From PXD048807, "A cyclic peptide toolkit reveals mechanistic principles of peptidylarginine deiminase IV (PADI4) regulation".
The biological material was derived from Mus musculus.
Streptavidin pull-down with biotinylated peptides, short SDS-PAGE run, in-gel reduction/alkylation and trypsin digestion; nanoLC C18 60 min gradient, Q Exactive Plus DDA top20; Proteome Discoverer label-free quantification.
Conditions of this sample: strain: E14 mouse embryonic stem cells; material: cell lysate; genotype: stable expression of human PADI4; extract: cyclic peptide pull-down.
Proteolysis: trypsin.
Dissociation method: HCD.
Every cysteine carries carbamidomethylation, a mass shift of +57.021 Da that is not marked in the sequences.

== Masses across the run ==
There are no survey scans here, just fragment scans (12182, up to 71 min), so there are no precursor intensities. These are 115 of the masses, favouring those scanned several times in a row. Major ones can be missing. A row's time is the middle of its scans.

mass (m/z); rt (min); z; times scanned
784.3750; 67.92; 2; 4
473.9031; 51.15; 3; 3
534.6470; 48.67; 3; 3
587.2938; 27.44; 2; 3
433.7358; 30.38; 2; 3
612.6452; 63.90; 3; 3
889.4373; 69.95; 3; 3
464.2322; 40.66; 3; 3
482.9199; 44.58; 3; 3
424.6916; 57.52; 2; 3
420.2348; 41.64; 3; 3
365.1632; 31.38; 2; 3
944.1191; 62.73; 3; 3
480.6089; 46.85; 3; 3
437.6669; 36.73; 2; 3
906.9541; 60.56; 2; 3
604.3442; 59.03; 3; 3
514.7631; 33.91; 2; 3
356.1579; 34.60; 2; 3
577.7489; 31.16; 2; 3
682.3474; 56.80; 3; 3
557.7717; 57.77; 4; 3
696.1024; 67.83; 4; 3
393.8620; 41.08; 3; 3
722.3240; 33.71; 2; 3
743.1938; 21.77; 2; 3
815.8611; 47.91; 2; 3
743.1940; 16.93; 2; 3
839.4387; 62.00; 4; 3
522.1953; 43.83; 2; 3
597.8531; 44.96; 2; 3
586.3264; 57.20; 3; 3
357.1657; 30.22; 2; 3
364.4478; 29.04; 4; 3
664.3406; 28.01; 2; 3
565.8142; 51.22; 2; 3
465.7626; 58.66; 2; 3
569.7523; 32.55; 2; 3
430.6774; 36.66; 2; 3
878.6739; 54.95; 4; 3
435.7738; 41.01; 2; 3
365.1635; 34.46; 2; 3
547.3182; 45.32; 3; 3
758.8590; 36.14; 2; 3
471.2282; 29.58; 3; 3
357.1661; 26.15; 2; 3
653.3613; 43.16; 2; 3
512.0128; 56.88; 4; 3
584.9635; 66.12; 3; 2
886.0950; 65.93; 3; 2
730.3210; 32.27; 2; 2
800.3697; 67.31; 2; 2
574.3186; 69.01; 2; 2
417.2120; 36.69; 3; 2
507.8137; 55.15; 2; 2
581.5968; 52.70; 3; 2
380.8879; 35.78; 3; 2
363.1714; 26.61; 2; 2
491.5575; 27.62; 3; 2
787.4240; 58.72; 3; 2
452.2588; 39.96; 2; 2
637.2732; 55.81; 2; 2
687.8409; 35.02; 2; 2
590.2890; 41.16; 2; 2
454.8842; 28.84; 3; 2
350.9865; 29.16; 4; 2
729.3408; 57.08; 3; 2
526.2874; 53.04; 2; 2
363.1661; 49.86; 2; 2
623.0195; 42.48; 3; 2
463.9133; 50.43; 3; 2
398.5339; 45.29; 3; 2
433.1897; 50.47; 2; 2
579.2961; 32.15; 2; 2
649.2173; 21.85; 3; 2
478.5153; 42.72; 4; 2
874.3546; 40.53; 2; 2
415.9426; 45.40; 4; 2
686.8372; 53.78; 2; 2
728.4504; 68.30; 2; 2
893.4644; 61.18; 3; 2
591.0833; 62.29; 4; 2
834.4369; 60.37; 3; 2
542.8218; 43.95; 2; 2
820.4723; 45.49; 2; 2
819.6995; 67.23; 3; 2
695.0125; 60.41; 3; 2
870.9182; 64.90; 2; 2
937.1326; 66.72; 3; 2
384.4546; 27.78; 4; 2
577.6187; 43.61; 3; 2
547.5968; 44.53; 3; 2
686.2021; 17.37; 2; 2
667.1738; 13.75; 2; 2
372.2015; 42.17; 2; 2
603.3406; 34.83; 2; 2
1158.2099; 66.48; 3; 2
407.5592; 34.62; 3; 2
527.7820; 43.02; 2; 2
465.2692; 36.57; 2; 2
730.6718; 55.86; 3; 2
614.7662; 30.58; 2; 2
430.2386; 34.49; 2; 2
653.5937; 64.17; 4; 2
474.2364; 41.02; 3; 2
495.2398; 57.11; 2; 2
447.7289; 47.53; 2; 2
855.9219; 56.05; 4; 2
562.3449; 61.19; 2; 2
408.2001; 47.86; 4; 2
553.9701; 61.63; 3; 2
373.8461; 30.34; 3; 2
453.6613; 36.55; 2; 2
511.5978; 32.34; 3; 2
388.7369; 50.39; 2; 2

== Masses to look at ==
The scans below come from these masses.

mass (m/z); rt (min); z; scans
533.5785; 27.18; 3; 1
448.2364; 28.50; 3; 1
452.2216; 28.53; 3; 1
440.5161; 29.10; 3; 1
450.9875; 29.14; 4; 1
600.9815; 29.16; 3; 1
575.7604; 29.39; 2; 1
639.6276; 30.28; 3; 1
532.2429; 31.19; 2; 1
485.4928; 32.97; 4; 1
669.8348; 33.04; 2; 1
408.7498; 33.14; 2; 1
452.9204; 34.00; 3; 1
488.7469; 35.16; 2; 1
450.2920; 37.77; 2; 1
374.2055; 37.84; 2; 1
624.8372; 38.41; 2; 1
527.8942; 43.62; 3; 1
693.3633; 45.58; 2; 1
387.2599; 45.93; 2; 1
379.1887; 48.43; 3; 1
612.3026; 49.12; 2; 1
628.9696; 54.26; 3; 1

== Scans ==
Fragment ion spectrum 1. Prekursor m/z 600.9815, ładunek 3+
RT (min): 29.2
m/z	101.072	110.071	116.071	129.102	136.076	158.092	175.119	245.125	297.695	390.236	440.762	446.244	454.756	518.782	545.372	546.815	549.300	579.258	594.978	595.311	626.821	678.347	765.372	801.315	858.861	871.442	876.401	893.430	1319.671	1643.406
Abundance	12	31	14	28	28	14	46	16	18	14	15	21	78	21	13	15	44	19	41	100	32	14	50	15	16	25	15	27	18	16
Assignment: RRPLAANEQSESSLSR [good]
Matched peaks: immonium Q = 101.072 | y1-NH3 = 158.092 | y1 = 175.119 | y2-NH3 = 245.125 | b5 2+ = 297.695 | b7 2+ = 390.236 | b8-NH3 2+ = 446.244 | b8 2+ = 454.756 | b9 2+ = 518.782 | y5 = 549.300 | precursor-H2O 3+ = 594.978 | precursor-NH3 3+ = 595.311 | b11 2+ = 626.821 | y6 = 678.347 | y7 = 765.372 | y8-NH3 = 876.401 | y8 = 893.430

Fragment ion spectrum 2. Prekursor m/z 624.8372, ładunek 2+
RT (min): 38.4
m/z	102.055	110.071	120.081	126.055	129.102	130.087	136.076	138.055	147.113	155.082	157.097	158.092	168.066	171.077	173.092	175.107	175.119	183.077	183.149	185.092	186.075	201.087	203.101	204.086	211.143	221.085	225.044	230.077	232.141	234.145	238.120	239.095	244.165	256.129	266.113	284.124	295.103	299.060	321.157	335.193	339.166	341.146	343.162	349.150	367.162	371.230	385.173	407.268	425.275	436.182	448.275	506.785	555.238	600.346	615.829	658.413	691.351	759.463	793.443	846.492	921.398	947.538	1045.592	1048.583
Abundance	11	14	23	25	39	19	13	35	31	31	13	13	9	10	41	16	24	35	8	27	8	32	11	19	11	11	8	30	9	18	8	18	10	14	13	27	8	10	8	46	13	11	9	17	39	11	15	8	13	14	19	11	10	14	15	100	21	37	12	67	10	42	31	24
Assignment: EATTSTPLLTSK [firm]
Matched peaks: a1 = 102.055 | y1-H2O = 129.102 | y1-NH3 = 130.087 | y1 = 147.113 | a2 = 173.092 | TT-CO internal = 175.107 | b2-H2O = 183.077 | PL-CO internal = 183.149 | TT-H2O internal = 185.092 | b2 = 201.087 | TT internal = 203.101 | PL internal = 211.143 | y2 = 234.145 | b3-H2O = 284.124 | y3 = 335.193 | y7-H2O 2+ = 371.230 | b4-H2O = 385.173 | TPLL internal = 425.275 | y4 = 448.275 | precursor-H2O 2+ = 615.829 | y6 = 658.413 | y7 = 759.463 | y8 = 846.492 | y9 = 947.538 | y10 = 1048.583

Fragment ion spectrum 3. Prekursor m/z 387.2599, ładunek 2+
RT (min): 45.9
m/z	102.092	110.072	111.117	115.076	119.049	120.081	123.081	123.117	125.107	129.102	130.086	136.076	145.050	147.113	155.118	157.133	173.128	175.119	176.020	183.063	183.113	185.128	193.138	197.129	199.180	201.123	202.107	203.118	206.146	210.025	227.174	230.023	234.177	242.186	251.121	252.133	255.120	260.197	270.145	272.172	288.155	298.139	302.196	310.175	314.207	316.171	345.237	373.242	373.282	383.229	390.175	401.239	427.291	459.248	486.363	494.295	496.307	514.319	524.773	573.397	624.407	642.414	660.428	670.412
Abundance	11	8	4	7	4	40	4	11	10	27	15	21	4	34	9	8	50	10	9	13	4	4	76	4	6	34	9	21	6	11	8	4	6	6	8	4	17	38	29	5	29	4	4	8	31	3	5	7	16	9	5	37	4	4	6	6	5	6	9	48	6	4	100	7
Assignment: LSSLLIK [firm]
Matched peaks: y1-H2O = 129.102 | y1-NH3 = 130.086 | y1 = 147.113 | a2 = 173.128 | b2-H2O = 183.113 | LL-CO internal = 199.180 | b2 = 201.123 | LL internal = 227.174 | y2-H2O = 242.186 | y2 = 260.197 | b3-H2O = 270.145 | b3 = 288.155 | SLL internal = 314.207 | a4 = 373.242 | y3 = 373.282 | b4-H2O = 383.229 | b4 = 401.239 | SLLI internal = 427.291 | y4 = 486.363 | b5 = 514.319 | y5 = 573.397 | y6-H2O = 642.414 | y6 = 660.428

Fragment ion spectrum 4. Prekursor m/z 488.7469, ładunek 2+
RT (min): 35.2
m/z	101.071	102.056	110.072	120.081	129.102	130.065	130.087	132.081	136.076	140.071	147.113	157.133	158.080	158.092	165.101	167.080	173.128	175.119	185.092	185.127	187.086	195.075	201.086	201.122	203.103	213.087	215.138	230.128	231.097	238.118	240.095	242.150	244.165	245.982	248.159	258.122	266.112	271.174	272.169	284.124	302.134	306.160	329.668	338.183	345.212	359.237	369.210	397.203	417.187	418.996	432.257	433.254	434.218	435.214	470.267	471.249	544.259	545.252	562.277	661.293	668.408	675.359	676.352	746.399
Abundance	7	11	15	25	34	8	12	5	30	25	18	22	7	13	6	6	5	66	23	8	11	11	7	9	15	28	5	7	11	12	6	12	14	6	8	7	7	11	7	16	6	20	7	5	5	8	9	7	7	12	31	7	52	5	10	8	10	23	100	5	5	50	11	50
Assignment: ETALQQMR [firm]
Matched peaks: immonium Q = 101.071 | a1 = 102.056 | AL-CO internal = 157.133 | y1-NH3 = 158.092 | y1 = 175.119 | AL internal = 185.127 | a2 = 203.103 | b2-H2O = 213.087 | b2 = 231.097 | LQ internal = 242.150 | b3-H2O = 284.124 | b3 = 302.134 | y2 = 306.160 | y5-NH3 2+ = 329.668 | y5 2+ = 338.183 | b4-H2O = 397.203 | y3-NH3 = 417.187 | y3 = 434.218 | y4-NH3 = 545.252 | y4 = 562.277 | y5 = 675.359 | y6 = 746.399

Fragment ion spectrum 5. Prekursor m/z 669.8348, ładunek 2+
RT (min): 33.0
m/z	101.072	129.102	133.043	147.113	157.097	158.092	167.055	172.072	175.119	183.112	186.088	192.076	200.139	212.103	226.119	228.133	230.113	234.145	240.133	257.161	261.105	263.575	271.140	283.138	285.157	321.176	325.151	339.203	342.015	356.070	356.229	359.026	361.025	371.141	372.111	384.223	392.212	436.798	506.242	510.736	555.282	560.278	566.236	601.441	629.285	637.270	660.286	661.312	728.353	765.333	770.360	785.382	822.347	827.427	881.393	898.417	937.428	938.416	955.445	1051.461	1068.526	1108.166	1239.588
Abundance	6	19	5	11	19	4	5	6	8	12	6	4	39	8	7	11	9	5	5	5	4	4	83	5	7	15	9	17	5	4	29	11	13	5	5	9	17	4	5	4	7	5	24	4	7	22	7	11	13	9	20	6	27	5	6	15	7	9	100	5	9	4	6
Assignment: VGNIGQTNYASSK [firm]
Matched peaks: immonium Q = 101.072 | a2 = 129.102 | y1 = 147.113 | b2 = 157.097 | GQ-CO internal = 158.092 | GN internal = 172.072 | GQ internal = 186.088 | NI-CO internal = 200.139 | QT-H2O internal = 212.103 | NI internal = 228.133 | QT internal = 230.113 | y2 = 234.145 | b3 = 271.140 | GNI internal = 285.157 | y3 = 321.176 | a4 = 356.229 | b4 = 384.223 | y4 = 392.212 | y5 = 555.282 | precursor-NH3 2+ = 661.312 | y7 = 770.360 | y8-NH3 = 881.393 | y8 = 898.417 | y9-H2O = 937.428 | y9-NH3 = 938.416 | y9 = 955.445 | y10 = 1068.526 | y12 = 1239.588
Likely also present: DGNKVDVVGATQGQAGSCSR (3+, m/z 669.32): y1 = 175.119 | y5 = 566.236 | b6 = 629.285 | y6 = 637.270 | b7 = 728.353 | y7 = 765.333 | y8 = 822.347 | b8 = 827.427 | y10 = 1051.461

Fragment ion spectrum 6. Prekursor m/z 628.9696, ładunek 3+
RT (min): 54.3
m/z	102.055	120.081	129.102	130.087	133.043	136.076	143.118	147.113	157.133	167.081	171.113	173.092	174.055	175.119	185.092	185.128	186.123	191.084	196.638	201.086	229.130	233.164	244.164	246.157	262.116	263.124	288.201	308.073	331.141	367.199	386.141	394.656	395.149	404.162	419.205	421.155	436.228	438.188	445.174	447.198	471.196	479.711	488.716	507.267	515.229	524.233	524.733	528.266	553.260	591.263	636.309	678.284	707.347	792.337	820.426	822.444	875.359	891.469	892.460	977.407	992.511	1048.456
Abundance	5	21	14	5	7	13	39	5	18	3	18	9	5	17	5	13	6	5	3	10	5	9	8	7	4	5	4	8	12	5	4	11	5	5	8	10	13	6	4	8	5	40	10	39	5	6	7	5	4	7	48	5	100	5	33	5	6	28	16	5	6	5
Assignment: AVCM[Oxidation]LSNTTAIAEAW[Trp->Kynurenin]AR [good]
Matched peaks: immonium E = 102.055 | immonium C(cam) = 133.043 | a2 = 143.118 | AI-CO internal = 157.133 | b2 = 171.113 | TA internal = 173.092 | y1 = 175.119 | AI internal = 185.128 | AE internal = 201.086 | y2-NH3 = 229.130 | y2 = 246.157 | CM[Oxidation] internal = 308.073 | b3 = 331.141 | y3-NH3 = 419.205 | CM[Oxidation]L internal = 421.155 | y3 = 436.228 | y4 = 507.267 | b5 = 591.263 | y5 = 636.309 | b6 = 678.284 | y6 = 707.347 | b7 = 792.337 | y7 = 820.426 | b8-H2O = 875.359 | y8 = 891.469 | b9-NH3 = 977.407 | y9 = 992.511 | b10-NH3 = 1048.456

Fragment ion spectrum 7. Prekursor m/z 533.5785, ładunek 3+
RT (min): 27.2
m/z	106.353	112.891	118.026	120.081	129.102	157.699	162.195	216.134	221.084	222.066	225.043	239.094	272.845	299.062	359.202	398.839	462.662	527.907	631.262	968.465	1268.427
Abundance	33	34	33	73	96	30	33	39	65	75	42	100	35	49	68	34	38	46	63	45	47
Assignment: RDETECSFSKPSR [tentative]
Matched peaks: immonium F = 120.081 | y3 = 359.202 | precursor-NH3 3+ = 527.907 | b5 = 631.262 | y8 = 968.465

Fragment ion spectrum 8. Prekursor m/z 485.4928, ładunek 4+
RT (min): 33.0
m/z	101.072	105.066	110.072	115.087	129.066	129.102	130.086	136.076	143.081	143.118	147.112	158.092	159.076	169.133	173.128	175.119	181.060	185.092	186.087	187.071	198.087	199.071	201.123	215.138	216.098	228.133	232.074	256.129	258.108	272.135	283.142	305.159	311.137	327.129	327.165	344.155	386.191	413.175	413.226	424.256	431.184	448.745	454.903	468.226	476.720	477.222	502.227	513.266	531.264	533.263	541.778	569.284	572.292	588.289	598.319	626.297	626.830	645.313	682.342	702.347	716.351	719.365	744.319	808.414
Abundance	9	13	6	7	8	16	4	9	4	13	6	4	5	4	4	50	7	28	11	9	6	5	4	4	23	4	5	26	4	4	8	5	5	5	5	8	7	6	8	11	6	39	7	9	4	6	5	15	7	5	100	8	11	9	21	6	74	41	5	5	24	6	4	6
Assignment: SQQSAGQGLGEAPRPHYR [firm]
Matched peaks: immonium Q = 101.072 | immonium H = 110.072 | AG internal = 129.066 | immonium Y = 136.076 | y1-NH3 = 158.092 | SA internal = 159.076 | y1 = 175.119 | GQ internal = 186.087 | GE internal = 187.071 | b2-H2O = 198.087 | b2-NH3 = 199.071 | b2 = 216.098 | GLG internal = 228.133 | GEA internal = 258.108 | b3-NH3 = 327.129 | b3 = 344.155 | b4-H2O = 413.175 | y6 2+ = 413.226 | b4 = 431.184 | y7 2+ = 448.745 | b5 = 502.227 | y8 2+ = 513.266 | y9-NH3 2+ = 533.263 | y9 2+ = 541.778 | y4 = 572.292 | y10 2+ = 598.319 | y11 2+ = 626.830 | y12-NH3 2+ = 682.342 | y13 2+ = 719.365 | b8 = 744.319 | y6-NH3 = 808.414

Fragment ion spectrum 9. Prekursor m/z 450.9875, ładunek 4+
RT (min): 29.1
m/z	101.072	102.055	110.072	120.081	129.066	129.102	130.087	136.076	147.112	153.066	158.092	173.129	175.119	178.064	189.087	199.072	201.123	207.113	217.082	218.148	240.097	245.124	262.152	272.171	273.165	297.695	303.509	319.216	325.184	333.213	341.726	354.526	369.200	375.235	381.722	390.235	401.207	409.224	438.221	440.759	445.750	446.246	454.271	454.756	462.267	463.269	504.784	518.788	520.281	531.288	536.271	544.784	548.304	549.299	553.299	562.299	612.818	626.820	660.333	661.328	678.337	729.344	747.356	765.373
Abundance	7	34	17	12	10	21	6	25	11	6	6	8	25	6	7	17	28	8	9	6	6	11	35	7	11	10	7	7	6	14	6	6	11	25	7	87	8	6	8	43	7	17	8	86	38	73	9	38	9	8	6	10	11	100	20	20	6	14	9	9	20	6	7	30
The same neutral mass as scan 1, in a different charge state and at about the same time. The peaks in common include that scan's b7 2+, b8 2+, b9 2+, b11 2+, y1, y5, y6 and y7.
Assignment: RRPLAANEQSESSLSR [firm]
Matched peaks: immonium Q = 101.072 | immonium E = 102.055 | y1-NH3 = 158.092 | SL-CO internal = 173.129 | y1 = 175.119 | SE-CO internal = 189.087 | SE-H2O internal = 199.072 | SL internal = 201.123 | SE internal = 217.082 | y2-NH3 = 245.124 | y2 = 262.152 | b5 2+ = 297.695 | b8 3+ = 303.509 | b6 2+ = 333.213 | y3 = 375.235 | b7-NH3 2+ = 381.722 | b7 2+ = 390.235 | b8-H2O 2+ = 445.750 | b8-NH3 2+ = 446.246 | b8 2+ = 454.756 | y4 = 462.267 | b9 2+ = 518.788 | y5-H2O = 531.288 | y5 = 549.299 | b10-H2O 2+ = 553.299 | b10 2+ = 562.299 | b11 2+ = 626.820 | y6-H2O = 660.333 | y6 = 678.337 | y7-H2O = 747.356 | y7 = 765.373

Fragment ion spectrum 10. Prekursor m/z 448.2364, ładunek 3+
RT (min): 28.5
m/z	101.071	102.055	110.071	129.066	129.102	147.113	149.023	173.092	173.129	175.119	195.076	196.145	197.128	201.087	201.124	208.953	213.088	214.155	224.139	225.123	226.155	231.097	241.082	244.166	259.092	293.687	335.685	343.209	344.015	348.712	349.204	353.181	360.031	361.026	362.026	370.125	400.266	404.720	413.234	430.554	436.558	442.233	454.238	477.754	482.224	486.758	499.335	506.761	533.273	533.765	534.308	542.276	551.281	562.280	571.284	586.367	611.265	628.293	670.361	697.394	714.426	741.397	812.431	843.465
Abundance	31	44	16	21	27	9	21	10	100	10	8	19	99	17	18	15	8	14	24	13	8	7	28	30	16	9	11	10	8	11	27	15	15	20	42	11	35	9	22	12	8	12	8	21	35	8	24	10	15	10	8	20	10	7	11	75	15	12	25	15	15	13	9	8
Assignment: QLEEEQSVRPK [firm]
Matched peaks: a1 = 101.071 | immonium E = 102.055 | y1-H2O = 129.102 | y1 = 147.113 | a2 = 214.155 | b2-H2O = 224.139 | b2-NH3 = 225.123 | y2-H2O = 226.155 | y2 = 244.166 | y5 2+ = 293.687 | SVR internal = 343.209 | y6-H2O 2+ = 348.712 | y6-NH3 2+ = 349.204 | b3-H2O = 353.181 | y3 = 400.266 | y7-H2O 2+ = 413.234 | precursor-H2O 3+ = 442.233 | y8-H2O 2+ = 477.754 | b4-H2O = 482.224 | y8 2+ = 486.758 | y4 = 499.335 | y9-H2O 2+ = 542.276 | y9 2+ = 551.281 | y5 = 586.367 | b5-H2O = 611.265 | y6-NH3 = 697.394 | y6 = 714.426 | y7 = 843.465

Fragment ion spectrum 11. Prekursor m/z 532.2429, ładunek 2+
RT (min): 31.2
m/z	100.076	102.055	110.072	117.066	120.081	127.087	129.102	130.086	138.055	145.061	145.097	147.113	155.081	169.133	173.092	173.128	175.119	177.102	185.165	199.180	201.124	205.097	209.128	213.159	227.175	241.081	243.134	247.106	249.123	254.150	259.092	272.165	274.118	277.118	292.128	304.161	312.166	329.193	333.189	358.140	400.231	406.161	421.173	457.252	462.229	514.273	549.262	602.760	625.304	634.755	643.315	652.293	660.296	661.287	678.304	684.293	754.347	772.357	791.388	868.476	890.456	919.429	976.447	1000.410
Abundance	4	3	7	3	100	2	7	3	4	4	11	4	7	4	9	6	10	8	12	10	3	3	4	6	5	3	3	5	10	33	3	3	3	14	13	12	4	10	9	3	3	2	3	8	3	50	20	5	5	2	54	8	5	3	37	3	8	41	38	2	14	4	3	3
Assignment: SGFEEGGAGPR [firm]
Matched peaks: immonium E = 102.055 | a2 = 117.066 | immonium F = 120.081 | GP-CO internal = 127.087 | b2 = 145.061 | GP internal = 155.081 | y1 = 175.119 | GF-CO internal = 177.102 | GF internal = 205.097 | EE-H2O internal = 241.081 | FE-CO internal = 249.123 | EE internal = 259.092 | b3-H2O = 274.118 | FE internal = 277.118 | b3 = 292.128 | y3-NH3 = 312.166 | y3 = 329.193 | y4 = 400.231 | FEE internal = 406.161 | b4 = 421.173 | y5 = 457.252 | y6 = 514.273 | y7-H2O = 625.304 | y7 = 643.315 | y8-H2O = 754.347 | y8 = 772.357 | y9 = 919.429 | y10 = 976.447
Likely also present: ATVLESEGTR (2+, m/z 531.77): b2 = 173.092 | y3 = 333.189 | y4 = 462.229 | y5 = 549.262 | y6 = 678.304 | y7 = 791.388 | y8 = 890.456

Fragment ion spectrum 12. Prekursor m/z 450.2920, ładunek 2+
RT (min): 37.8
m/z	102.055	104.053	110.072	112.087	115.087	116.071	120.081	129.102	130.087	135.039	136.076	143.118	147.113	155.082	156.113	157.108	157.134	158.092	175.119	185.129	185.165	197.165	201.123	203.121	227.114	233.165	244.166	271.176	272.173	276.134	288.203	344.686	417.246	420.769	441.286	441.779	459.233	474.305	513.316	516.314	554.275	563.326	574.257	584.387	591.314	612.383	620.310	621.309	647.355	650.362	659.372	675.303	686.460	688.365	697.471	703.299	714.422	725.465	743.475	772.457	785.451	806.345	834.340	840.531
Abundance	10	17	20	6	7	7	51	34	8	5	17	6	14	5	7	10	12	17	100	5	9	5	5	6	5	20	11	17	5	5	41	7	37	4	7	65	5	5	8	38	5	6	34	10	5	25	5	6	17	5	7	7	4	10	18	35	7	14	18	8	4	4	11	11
Assignment: RGVISVIR [firm]
Matched peaks: immonium R-NH3 = 112.087 | y1-H2O = 157.108 | y1-NH3 = 158.092 | y1 = 175.119 | y2-NH3 = 271.176 | y2 = 288.203 | precursor-H2O 2+ = 441.286 | precursor-NH3 2+ = 441.779 | y4 = 474.305 | b5 = 513.316 | a6 = 584.387 | b6 = 612.383 | y6 = 686.460 | a7 = 697.471 | b7 = 725.465 | y7 = 743.475

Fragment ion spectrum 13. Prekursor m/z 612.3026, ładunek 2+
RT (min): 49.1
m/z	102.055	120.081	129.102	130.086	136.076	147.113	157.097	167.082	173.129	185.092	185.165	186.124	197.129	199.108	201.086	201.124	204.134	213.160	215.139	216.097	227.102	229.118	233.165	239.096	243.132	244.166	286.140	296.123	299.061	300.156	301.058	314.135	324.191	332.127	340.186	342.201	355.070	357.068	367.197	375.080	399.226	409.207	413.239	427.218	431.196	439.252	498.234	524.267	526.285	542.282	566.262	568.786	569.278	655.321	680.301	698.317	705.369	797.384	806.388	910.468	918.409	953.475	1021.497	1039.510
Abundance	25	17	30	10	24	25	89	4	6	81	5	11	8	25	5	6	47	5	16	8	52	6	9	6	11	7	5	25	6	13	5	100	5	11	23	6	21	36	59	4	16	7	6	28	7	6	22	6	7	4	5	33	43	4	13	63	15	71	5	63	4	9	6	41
Assignment: SPELVEAMYGK [firm]
Matched peaks: immonium E = 102.055 | y1-H2O = 129.102 | y1-NH3 = 130.086 | immonium Y = 136.076 | y1 = 147.113 | a2 = 157.097 | b2-H2O = 167.082 | b2 = 185.092 | LV-CO internal = 185.165 | y2-H2O = 186.124 | PE-CO internal = 199.108 | EA internal = 201.086 | VE-CO internal = 201.124 | y2 = 204.134 | LV internal = 213.160 | EL-CO internal = 215.139 | PE internal = 227.102 | VE internal = 229.118 | EL internal = 243.132 | a3 = 286.140 | b3-H2O = 296.123 | VEA internal = 300.156 | b3 = 314.135 | ELV-H2O internal = 324.191 | EAM internal = 332.127 | PEL internal = 340.186 | ELV internal = 342.201 | y3 = 367.197 | a4 = 399.226 | b4-H2O = 409.207 | LVEA internal = 413.239 | b4 = 427.218 | VEAM internal = 431.196 | PELV internal = 439.252 | y4 = 498.234 | b5 = 526.285 | y10 2+ = 568.786 | y5 = 569.278 | y6-H2O = 680.301 | y6 = 698.317 | y7 = 797.384 | y8 = 910.468 | y9-H2O = 1021.497 | y9 = 1039.510

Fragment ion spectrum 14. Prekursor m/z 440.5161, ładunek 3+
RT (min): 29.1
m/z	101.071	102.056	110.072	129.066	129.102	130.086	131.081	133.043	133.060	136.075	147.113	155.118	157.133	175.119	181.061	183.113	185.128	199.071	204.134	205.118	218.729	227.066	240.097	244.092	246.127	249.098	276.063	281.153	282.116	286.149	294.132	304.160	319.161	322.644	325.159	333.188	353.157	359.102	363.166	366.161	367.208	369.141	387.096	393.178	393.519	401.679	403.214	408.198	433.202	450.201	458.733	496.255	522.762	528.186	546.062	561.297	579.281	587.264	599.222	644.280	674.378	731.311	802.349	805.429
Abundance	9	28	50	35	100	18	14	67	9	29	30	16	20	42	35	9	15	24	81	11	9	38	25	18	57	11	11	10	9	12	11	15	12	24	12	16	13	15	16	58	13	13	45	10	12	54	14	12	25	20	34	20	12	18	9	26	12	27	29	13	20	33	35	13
Assignment: EDCIASGHMDGK [firm]
Matched peaks: a1 = 102.056 | immonium H = 110.072 | y1-H2O = 129.102 | y1-NH3 = 130.086 | immonium C(cam) = 133.043 | y1 = 147.113 | y2 = 204.134 | b2-H2O = 227.066 | y5 2+ = 294.132 | y3 = 319.161 | y6 2+ = 322.644 | ASGH internal = 353.157 | y7 2+ = 366.161 | b3-H2O = 387.096 | y8 2+ = 401.679 | y4 = 450.201 | y5 = 587.264 | y6 = 644.280 | y7 = 731.311 | y8 = 802.349

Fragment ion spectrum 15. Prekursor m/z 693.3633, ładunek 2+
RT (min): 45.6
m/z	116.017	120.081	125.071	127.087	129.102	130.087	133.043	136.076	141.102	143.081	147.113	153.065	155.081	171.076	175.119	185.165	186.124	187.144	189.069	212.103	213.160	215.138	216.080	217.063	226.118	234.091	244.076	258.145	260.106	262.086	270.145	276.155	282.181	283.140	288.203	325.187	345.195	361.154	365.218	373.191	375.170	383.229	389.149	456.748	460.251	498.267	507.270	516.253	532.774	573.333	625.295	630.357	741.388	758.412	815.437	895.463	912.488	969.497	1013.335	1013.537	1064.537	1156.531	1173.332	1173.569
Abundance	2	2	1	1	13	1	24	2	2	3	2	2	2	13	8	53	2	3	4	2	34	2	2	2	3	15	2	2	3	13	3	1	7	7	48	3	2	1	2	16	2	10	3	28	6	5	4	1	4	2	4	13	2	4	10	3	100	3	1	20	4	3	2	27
Assignment: IVCTPGQGLGDLR [firm]
Matched peaks: PG-CO internal = 127.087 | immonium C(cam) = 133.043 | PG internal = 155.081 | y1 = 175.119 | a2 = 185.165 | b2 = 213.160 | CT-CO internal = 234.091 | CT-H2O internal = 244.076 | VC internal = 260.106 | CT internal = 262.086 | PGQ internal = 283.140 | y2 = 288.203 | a3 = 345.195 | VCT internal = 361.154 | b3 = 373.191 | y9 2+ = 456.748 | y4 = 460.251 | y10-H2O 2+ = 498.267 | y10 2+ = 507.270 | y5 = 573.333 | y6 = 630.357 | y7-NH3 = 741.388 | y7 = 758.412 | y8 = 815.437 | y9-NH3 = 895.463 | y9 = 912.488 | y10 = 1013.537 | y11-NH3 = 1156.531 | y11 = 1173.569

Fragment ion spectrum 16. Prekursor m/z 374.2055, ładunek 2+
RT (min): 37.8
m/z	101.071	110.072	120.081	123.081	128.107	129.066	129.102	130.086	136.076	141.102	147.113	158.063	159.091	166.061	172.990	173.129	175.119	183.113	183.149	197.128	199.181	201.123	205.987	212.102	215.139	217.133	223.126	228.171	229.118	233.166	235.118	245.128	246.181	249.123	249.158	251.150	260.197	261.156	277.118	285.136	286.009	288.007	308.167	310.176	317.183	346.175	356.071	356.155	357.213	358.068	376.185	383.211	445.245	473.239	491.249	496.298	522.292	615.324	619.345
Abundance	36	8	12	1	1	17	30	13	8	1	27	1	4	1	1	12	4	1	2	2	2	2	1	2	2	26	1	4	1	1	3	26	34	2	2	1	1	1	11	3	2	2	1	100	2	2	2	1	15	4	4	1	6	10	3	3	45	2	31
Assignment: GAPFEVK [good]
Matched peaks: a2 = 101.071 | immonium F = 120.081 | b2 = 129.066 | y1-H2O = 129.102 | y1-NH3 = 130.086 | y1 = 147.113 | EV-CO internal = 201.123 | PF-CO internal = 217.133 | y2-H2O = 228.171 | EV internal = 229.118 | PF internal = 245.128 | y2 = 246.181 | FE-CO internal = 249.123 | FE internal = 277.118 | y5 2+ = 310.176 | y3-H2O = 357.213 | FEV internal = 376.185 | PFEV internal = 473.239 | y4 = 522.292 | y5 = 619.345

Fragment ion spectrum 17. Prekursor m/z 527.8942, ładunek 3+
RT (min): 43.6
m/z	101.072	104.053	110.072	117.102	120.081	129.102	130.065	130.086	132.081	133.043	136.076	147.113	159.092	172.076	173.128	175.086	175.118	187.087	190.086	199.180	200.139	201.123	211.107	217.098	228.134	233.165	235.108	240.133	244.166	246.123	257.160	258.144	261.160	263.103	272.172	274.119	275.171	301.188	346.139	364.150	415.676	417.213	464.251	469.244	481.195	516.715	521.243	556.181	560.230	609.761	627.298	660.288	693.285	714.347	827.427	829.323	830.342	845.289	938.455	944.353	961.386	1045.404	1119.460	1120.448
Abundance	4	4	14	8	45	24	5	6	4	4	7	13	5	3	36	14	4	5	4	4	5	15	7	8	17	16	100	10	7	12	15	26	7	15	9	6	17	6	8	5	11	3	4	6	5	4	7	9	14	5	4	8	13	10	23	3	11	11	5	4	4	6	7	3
Assignment: DFTVSAMHGDMDQK [firm]
Matched peaks: immonium Q = 101.072 | immonium M = 104.053 | immonium H = 110.072 | immonium F = 120.081 | y1-H2O = 129.102 | y1-NH3 = 130.086 | y1 = 147.113 | TV-CO internal = 173.128 | y3-NH3 2+ = 187.087 | TV internal = 201.123 | a2 = 235.108 | y2-H2O = 257.160 | y2-NH3 = 258.144 | b2 = 263.103 | y2 = 275.171 | b3-H2O = 346.139 | b3 = 364.150 | y7 2+ = 415.676 | y8 2+ = 481.195 | y9 2+ = 516.715 | y4 = 521.243 | y10 2+ = 560.230 | y11 2+ = 609.761 | y12 2+ = 660.288 | y6 = 693.285 | y7 = 830.342 | y8-NH3 = 944.353 | y8 = 961.386 | y10 = 1119.460

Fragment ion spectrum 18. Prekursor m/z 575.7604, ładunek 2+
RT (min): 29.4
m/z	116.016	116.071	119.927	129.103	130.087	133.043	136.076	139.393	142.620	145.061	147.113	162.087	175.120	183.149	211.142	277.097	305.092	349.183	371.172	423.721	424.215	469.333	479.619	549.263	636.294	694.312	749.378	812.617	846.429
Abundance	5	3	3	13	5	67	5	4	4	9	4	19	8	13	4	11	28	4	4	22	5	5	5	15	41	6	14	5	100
Assignment: SGCPLSAESSR [firm]
Matched peaks: immonium C(cam) = 133.043 | b2 = 145.061 | y1 = 175.120 | PL-CO internal = 183.149 | PL internal = 211.142 | a3 = 277.097 | b3 = 305.092 | y3 = 349.183 | CPL internal = 371.172 | y8 2+ = 423.721 | y5 = 549.263 | y6 = 636.294 | y7 = 749.378 | y8 = 846.429

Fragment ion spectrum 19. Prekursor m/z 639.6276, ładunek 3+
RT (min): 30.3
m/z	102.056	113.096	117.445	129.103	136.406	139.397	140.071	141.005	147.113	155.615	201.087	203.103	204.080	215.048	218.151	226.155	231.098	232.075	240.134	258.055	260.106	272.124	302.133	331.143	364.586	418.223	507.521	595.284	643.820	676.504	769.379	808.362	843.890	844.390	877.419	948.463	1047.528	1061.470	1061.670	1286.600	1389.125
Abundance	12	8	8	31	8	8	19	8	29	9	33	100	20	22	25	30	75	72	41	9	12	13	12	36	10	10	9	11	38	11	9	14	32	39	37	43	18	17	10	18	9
Assignment: TEAEAEPKAEAENEAEAK [good]
Matched peaks: immonium E = 102.056 | y1-H2O = 129.103 | y1 = 147.113 | a2 = 203.103 | y2 = 218.151 | b2 = 231.098 | AEA internal = 272.124 | b3 = 302.133 | y4 = 418.223 | y11 2+ = 595.284 | y12 2+ = 643.820 | y15 2+ = 808.362 | y16 2+ = 843.890 | y16 2+ isotope = 844.390 | y10 = 1061.470 | y12 = 1286.600
Likely also present: ACVAGTSDAEAVK (2+, m/z 639.80): b2 = 232.075 | b3 = 331.143 | y9 = 877.419 | y10 = 948.463 | y11 = 1047.528

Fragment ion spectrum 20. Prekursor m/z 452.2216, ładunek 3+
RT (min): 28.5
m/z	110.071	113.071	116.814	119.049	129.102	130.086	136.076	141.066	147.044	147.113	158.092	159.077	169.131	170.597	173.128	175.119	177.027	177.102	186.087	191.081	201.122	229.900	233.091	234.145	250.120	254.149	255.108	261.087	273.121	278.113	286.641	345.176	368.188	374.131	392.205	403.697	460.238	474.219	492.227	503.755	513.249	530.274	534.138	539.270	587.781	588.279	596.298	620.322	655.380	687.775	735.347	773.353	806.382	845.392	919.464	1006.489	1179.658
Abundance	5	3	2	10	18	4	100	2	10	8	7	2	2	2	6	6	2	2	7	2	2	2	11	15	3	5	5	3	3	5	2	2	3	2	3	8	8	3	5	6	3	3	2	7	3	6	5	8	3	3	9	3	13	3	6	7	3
Assignment: YNASLADKEESK [firm]
Matched peaks: y1-H2O = 129.102 | y1-NH3 = 130.086 | immonium Y = 136.076 | AS-H2O internal = 141.066 | y1 = 147.113 | NA-CO internal = 158.092 | AS internal = 159.077 | SL-CO internal = 173.128 | NA internal = 186.087 | SL internal = 201.122 | y2 = 234.145 | a2 = 250.120 | b2-NH3 = 261.087 | b2 = 278.113 | y3-H2O = 345.176 | y7 2+ = 403.697 | y8 2+ = 460.238 | y4-H2O = 474.219 | y4 = 492.227 | y9 2+ = 503.755 | y10-H2O 2+ = 530.274 | y10 2+ = 539.270 | y11-NH3 2+ = 587.781 | y11 2+ = 596.298 | y5 = 620.322 | y6 = 735.347 | y7 = 806.382 | y8 = 919.464 | y9 = 1006.489

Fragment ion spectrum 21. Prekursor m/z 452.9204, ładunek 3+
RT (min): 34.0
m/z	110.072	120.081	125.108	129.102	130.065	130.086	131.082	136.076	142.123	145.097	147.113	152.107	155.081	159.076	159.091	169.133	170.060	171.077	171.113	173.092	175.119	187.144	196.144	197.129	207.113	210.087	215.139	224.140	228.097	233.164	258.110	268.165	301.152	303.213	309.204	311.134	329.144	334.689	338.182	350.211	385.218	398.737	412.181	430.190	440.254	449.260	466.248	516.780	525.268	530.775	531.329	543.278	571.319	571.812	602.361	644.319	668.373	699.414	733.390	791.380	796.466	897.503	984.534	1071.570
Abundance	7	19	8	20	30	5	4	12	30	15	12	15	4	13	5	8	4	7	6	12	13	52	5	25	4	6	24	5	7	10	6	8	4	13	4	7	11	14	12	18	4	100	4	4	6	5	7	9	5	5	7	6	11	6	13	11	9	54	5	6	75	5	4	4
Assignment: LTASSTPPALDRK [firm]
Matched peaks: y1-H2O = 129.102 | y1-NH3 = 130.086 | AS-CO internal = 131.082 | TA-CO internal = 145.097 | y1 = 147.113 | TA-H2O internal = 155.081 | AS internal = 159.076 | TA internal = 173.092 | a2 = 187.144 | b2-H2O = 197.129 | b2 = 215.139 | b3-H2O = 268.165 | y2 = 303.213 | y6 2+ = 350.211 | LDR internal = 385.218 | y7 2+ = 398.737 | y8-H2O 2+ = 440.254 | y8 2+ = 449.260 | y4 = 531.329 | b6-H2O = 543.278 | y11 2+ = 571.812 | y5 = 602.361 | y6 = 699.414 | y7 = 796.466 | y10 = 1071.570

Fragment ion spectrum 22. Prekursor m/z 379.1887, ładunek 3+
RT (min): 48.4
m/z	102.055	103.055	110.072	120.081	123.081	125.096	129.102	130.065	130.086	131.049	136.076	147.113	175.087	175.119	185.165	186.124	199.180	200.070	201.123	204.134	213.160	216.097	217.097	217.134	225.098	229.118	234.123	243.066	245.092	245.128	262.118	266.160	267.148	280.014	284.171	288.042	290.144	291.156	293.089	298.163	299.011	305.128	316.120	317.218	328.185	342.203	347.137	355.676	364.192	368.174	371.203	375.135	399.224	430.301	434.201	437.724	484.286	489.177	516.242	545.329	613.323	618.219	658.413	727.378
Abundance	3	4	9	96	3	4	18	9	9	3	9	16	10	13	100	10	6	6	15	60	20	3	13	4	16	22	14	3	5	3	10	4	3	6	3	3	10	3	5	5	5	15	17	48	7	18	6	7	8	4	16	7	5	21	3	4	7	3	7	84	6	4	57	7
Assignment: NFFNELSHK [firm]
Matched peaks: immonium E = 102.055 | immonium H = 110.072 | immonium F = 120.081 | y1-H2O = 129.102 | y1-NH3 = 130.086 | y1 = 147.113 | a2 = 234.123 | b2-NH3 = 245.092 | b2 = 262.118 | y2-H2O = 266.160 | y2-NH3 = 267.148 | y2 = 284.171 | y5-H2O 2+ = 298.163 | y6-NH3 2+ = 355.676 | y6 2+ = 364.192 | y3 = 371.203 | y7 2+ = 437.724 | y4 = 484.286 | y5 = 613.323 | y6 = 727.378
Likely also present: VLDILGK (2+, m/z 379.24): y2 = 204.134 | b2 = 213.160 | y3 = 317.218 | b3 = 328.185 | y4 = 430.301 | y5 = 545.329 | y6 = 658.413

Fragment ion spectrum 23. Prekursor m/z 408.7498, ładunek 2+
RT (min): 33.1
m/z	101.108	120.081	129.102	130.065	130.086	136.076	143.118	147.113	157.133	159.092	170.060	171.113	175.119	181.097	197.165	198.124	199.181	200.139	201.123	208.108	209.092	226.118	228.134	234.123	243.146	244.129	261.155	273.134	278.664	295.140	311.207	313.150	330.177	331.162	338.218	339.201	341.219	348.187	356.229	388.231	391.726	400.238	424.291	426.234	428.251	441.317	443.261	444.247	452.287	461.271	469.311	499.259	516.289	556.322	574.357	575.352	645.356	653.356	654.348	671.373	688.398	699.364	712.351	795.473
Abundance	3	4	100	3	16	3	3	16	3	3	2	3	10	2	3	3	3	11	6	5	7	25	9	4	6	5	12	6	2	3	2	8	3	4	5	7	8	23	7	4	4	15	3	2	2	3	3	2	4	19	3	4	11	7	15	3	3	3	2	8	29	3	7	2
Assignment: KNISLNK [tentative]; else KINSLNK [speculative]
Matched peaks for the leading candidate: a1 = 101.108 | y1-H2O = 129.102 | y1-NH3 = 130.086 | y1 = 147.113 | b2-NH3 = 226.118 | b2 = 243.146 | y2-NH3 = 244.129 | y2 = 261.155 | b3-H2O = 338.218 | b3-NH3 = 339.201 | b3 = 356.229 | precursor-NH3 2+ = 400.238 | b4-NH3 = 426.234 | NISL internal = 428.251 | b4 = 443.261 | y4-NH3 = 444.247 | y4 = 461.271 | y5 = 574.357 | b6-NH3 = 653.356 | y6-NH3 = 671.373 | y6 = 688.398

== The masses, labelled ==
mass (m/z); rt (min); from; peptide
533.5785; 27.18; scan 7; RDETECSFSKPSR (uncertain)
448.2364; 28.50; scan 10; QLEEEQSVRPK
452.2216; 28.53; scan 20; YNASLADKEESK
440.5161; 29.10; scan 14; EDCIASGHMDGK
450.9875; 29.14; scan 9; RRPLAANEQSESSLSR
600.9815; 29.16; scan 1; RRPLAANEQSESSLSR
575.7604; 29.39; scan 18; SGCPLSAESSR
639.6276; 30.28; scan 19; TEAEAEPKAEAENEAEAK
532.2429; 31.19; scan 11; SGFEEGGAGPR
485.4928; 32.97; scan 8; SQQSAGQGLGEAPRPHYR
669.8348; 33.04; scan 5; VGNIGQTNYASSK
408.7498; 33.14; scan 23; KNISLNK (only a guess)
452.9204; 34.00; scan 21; LTASSTPPALDRK
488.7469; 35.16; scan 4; ETALQQMR
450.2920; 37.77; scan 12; RGVISVIR
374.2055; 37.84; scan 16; GAPFEVK
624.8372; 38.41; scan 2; EATTSTPLLTSK
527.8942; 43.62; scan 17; DFTVSAMHGDMDQK
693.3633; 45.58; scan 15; IVCTPGQGLGDLR
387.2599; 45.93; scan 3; LSSLLIK
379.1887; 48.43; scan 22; NFFNELSHK
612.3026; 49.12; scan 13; SPELVEAMYGK
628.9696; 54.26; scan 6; AVCM[Oxidation]LSNTTAIAEAW[Trp->Kynurenin]AR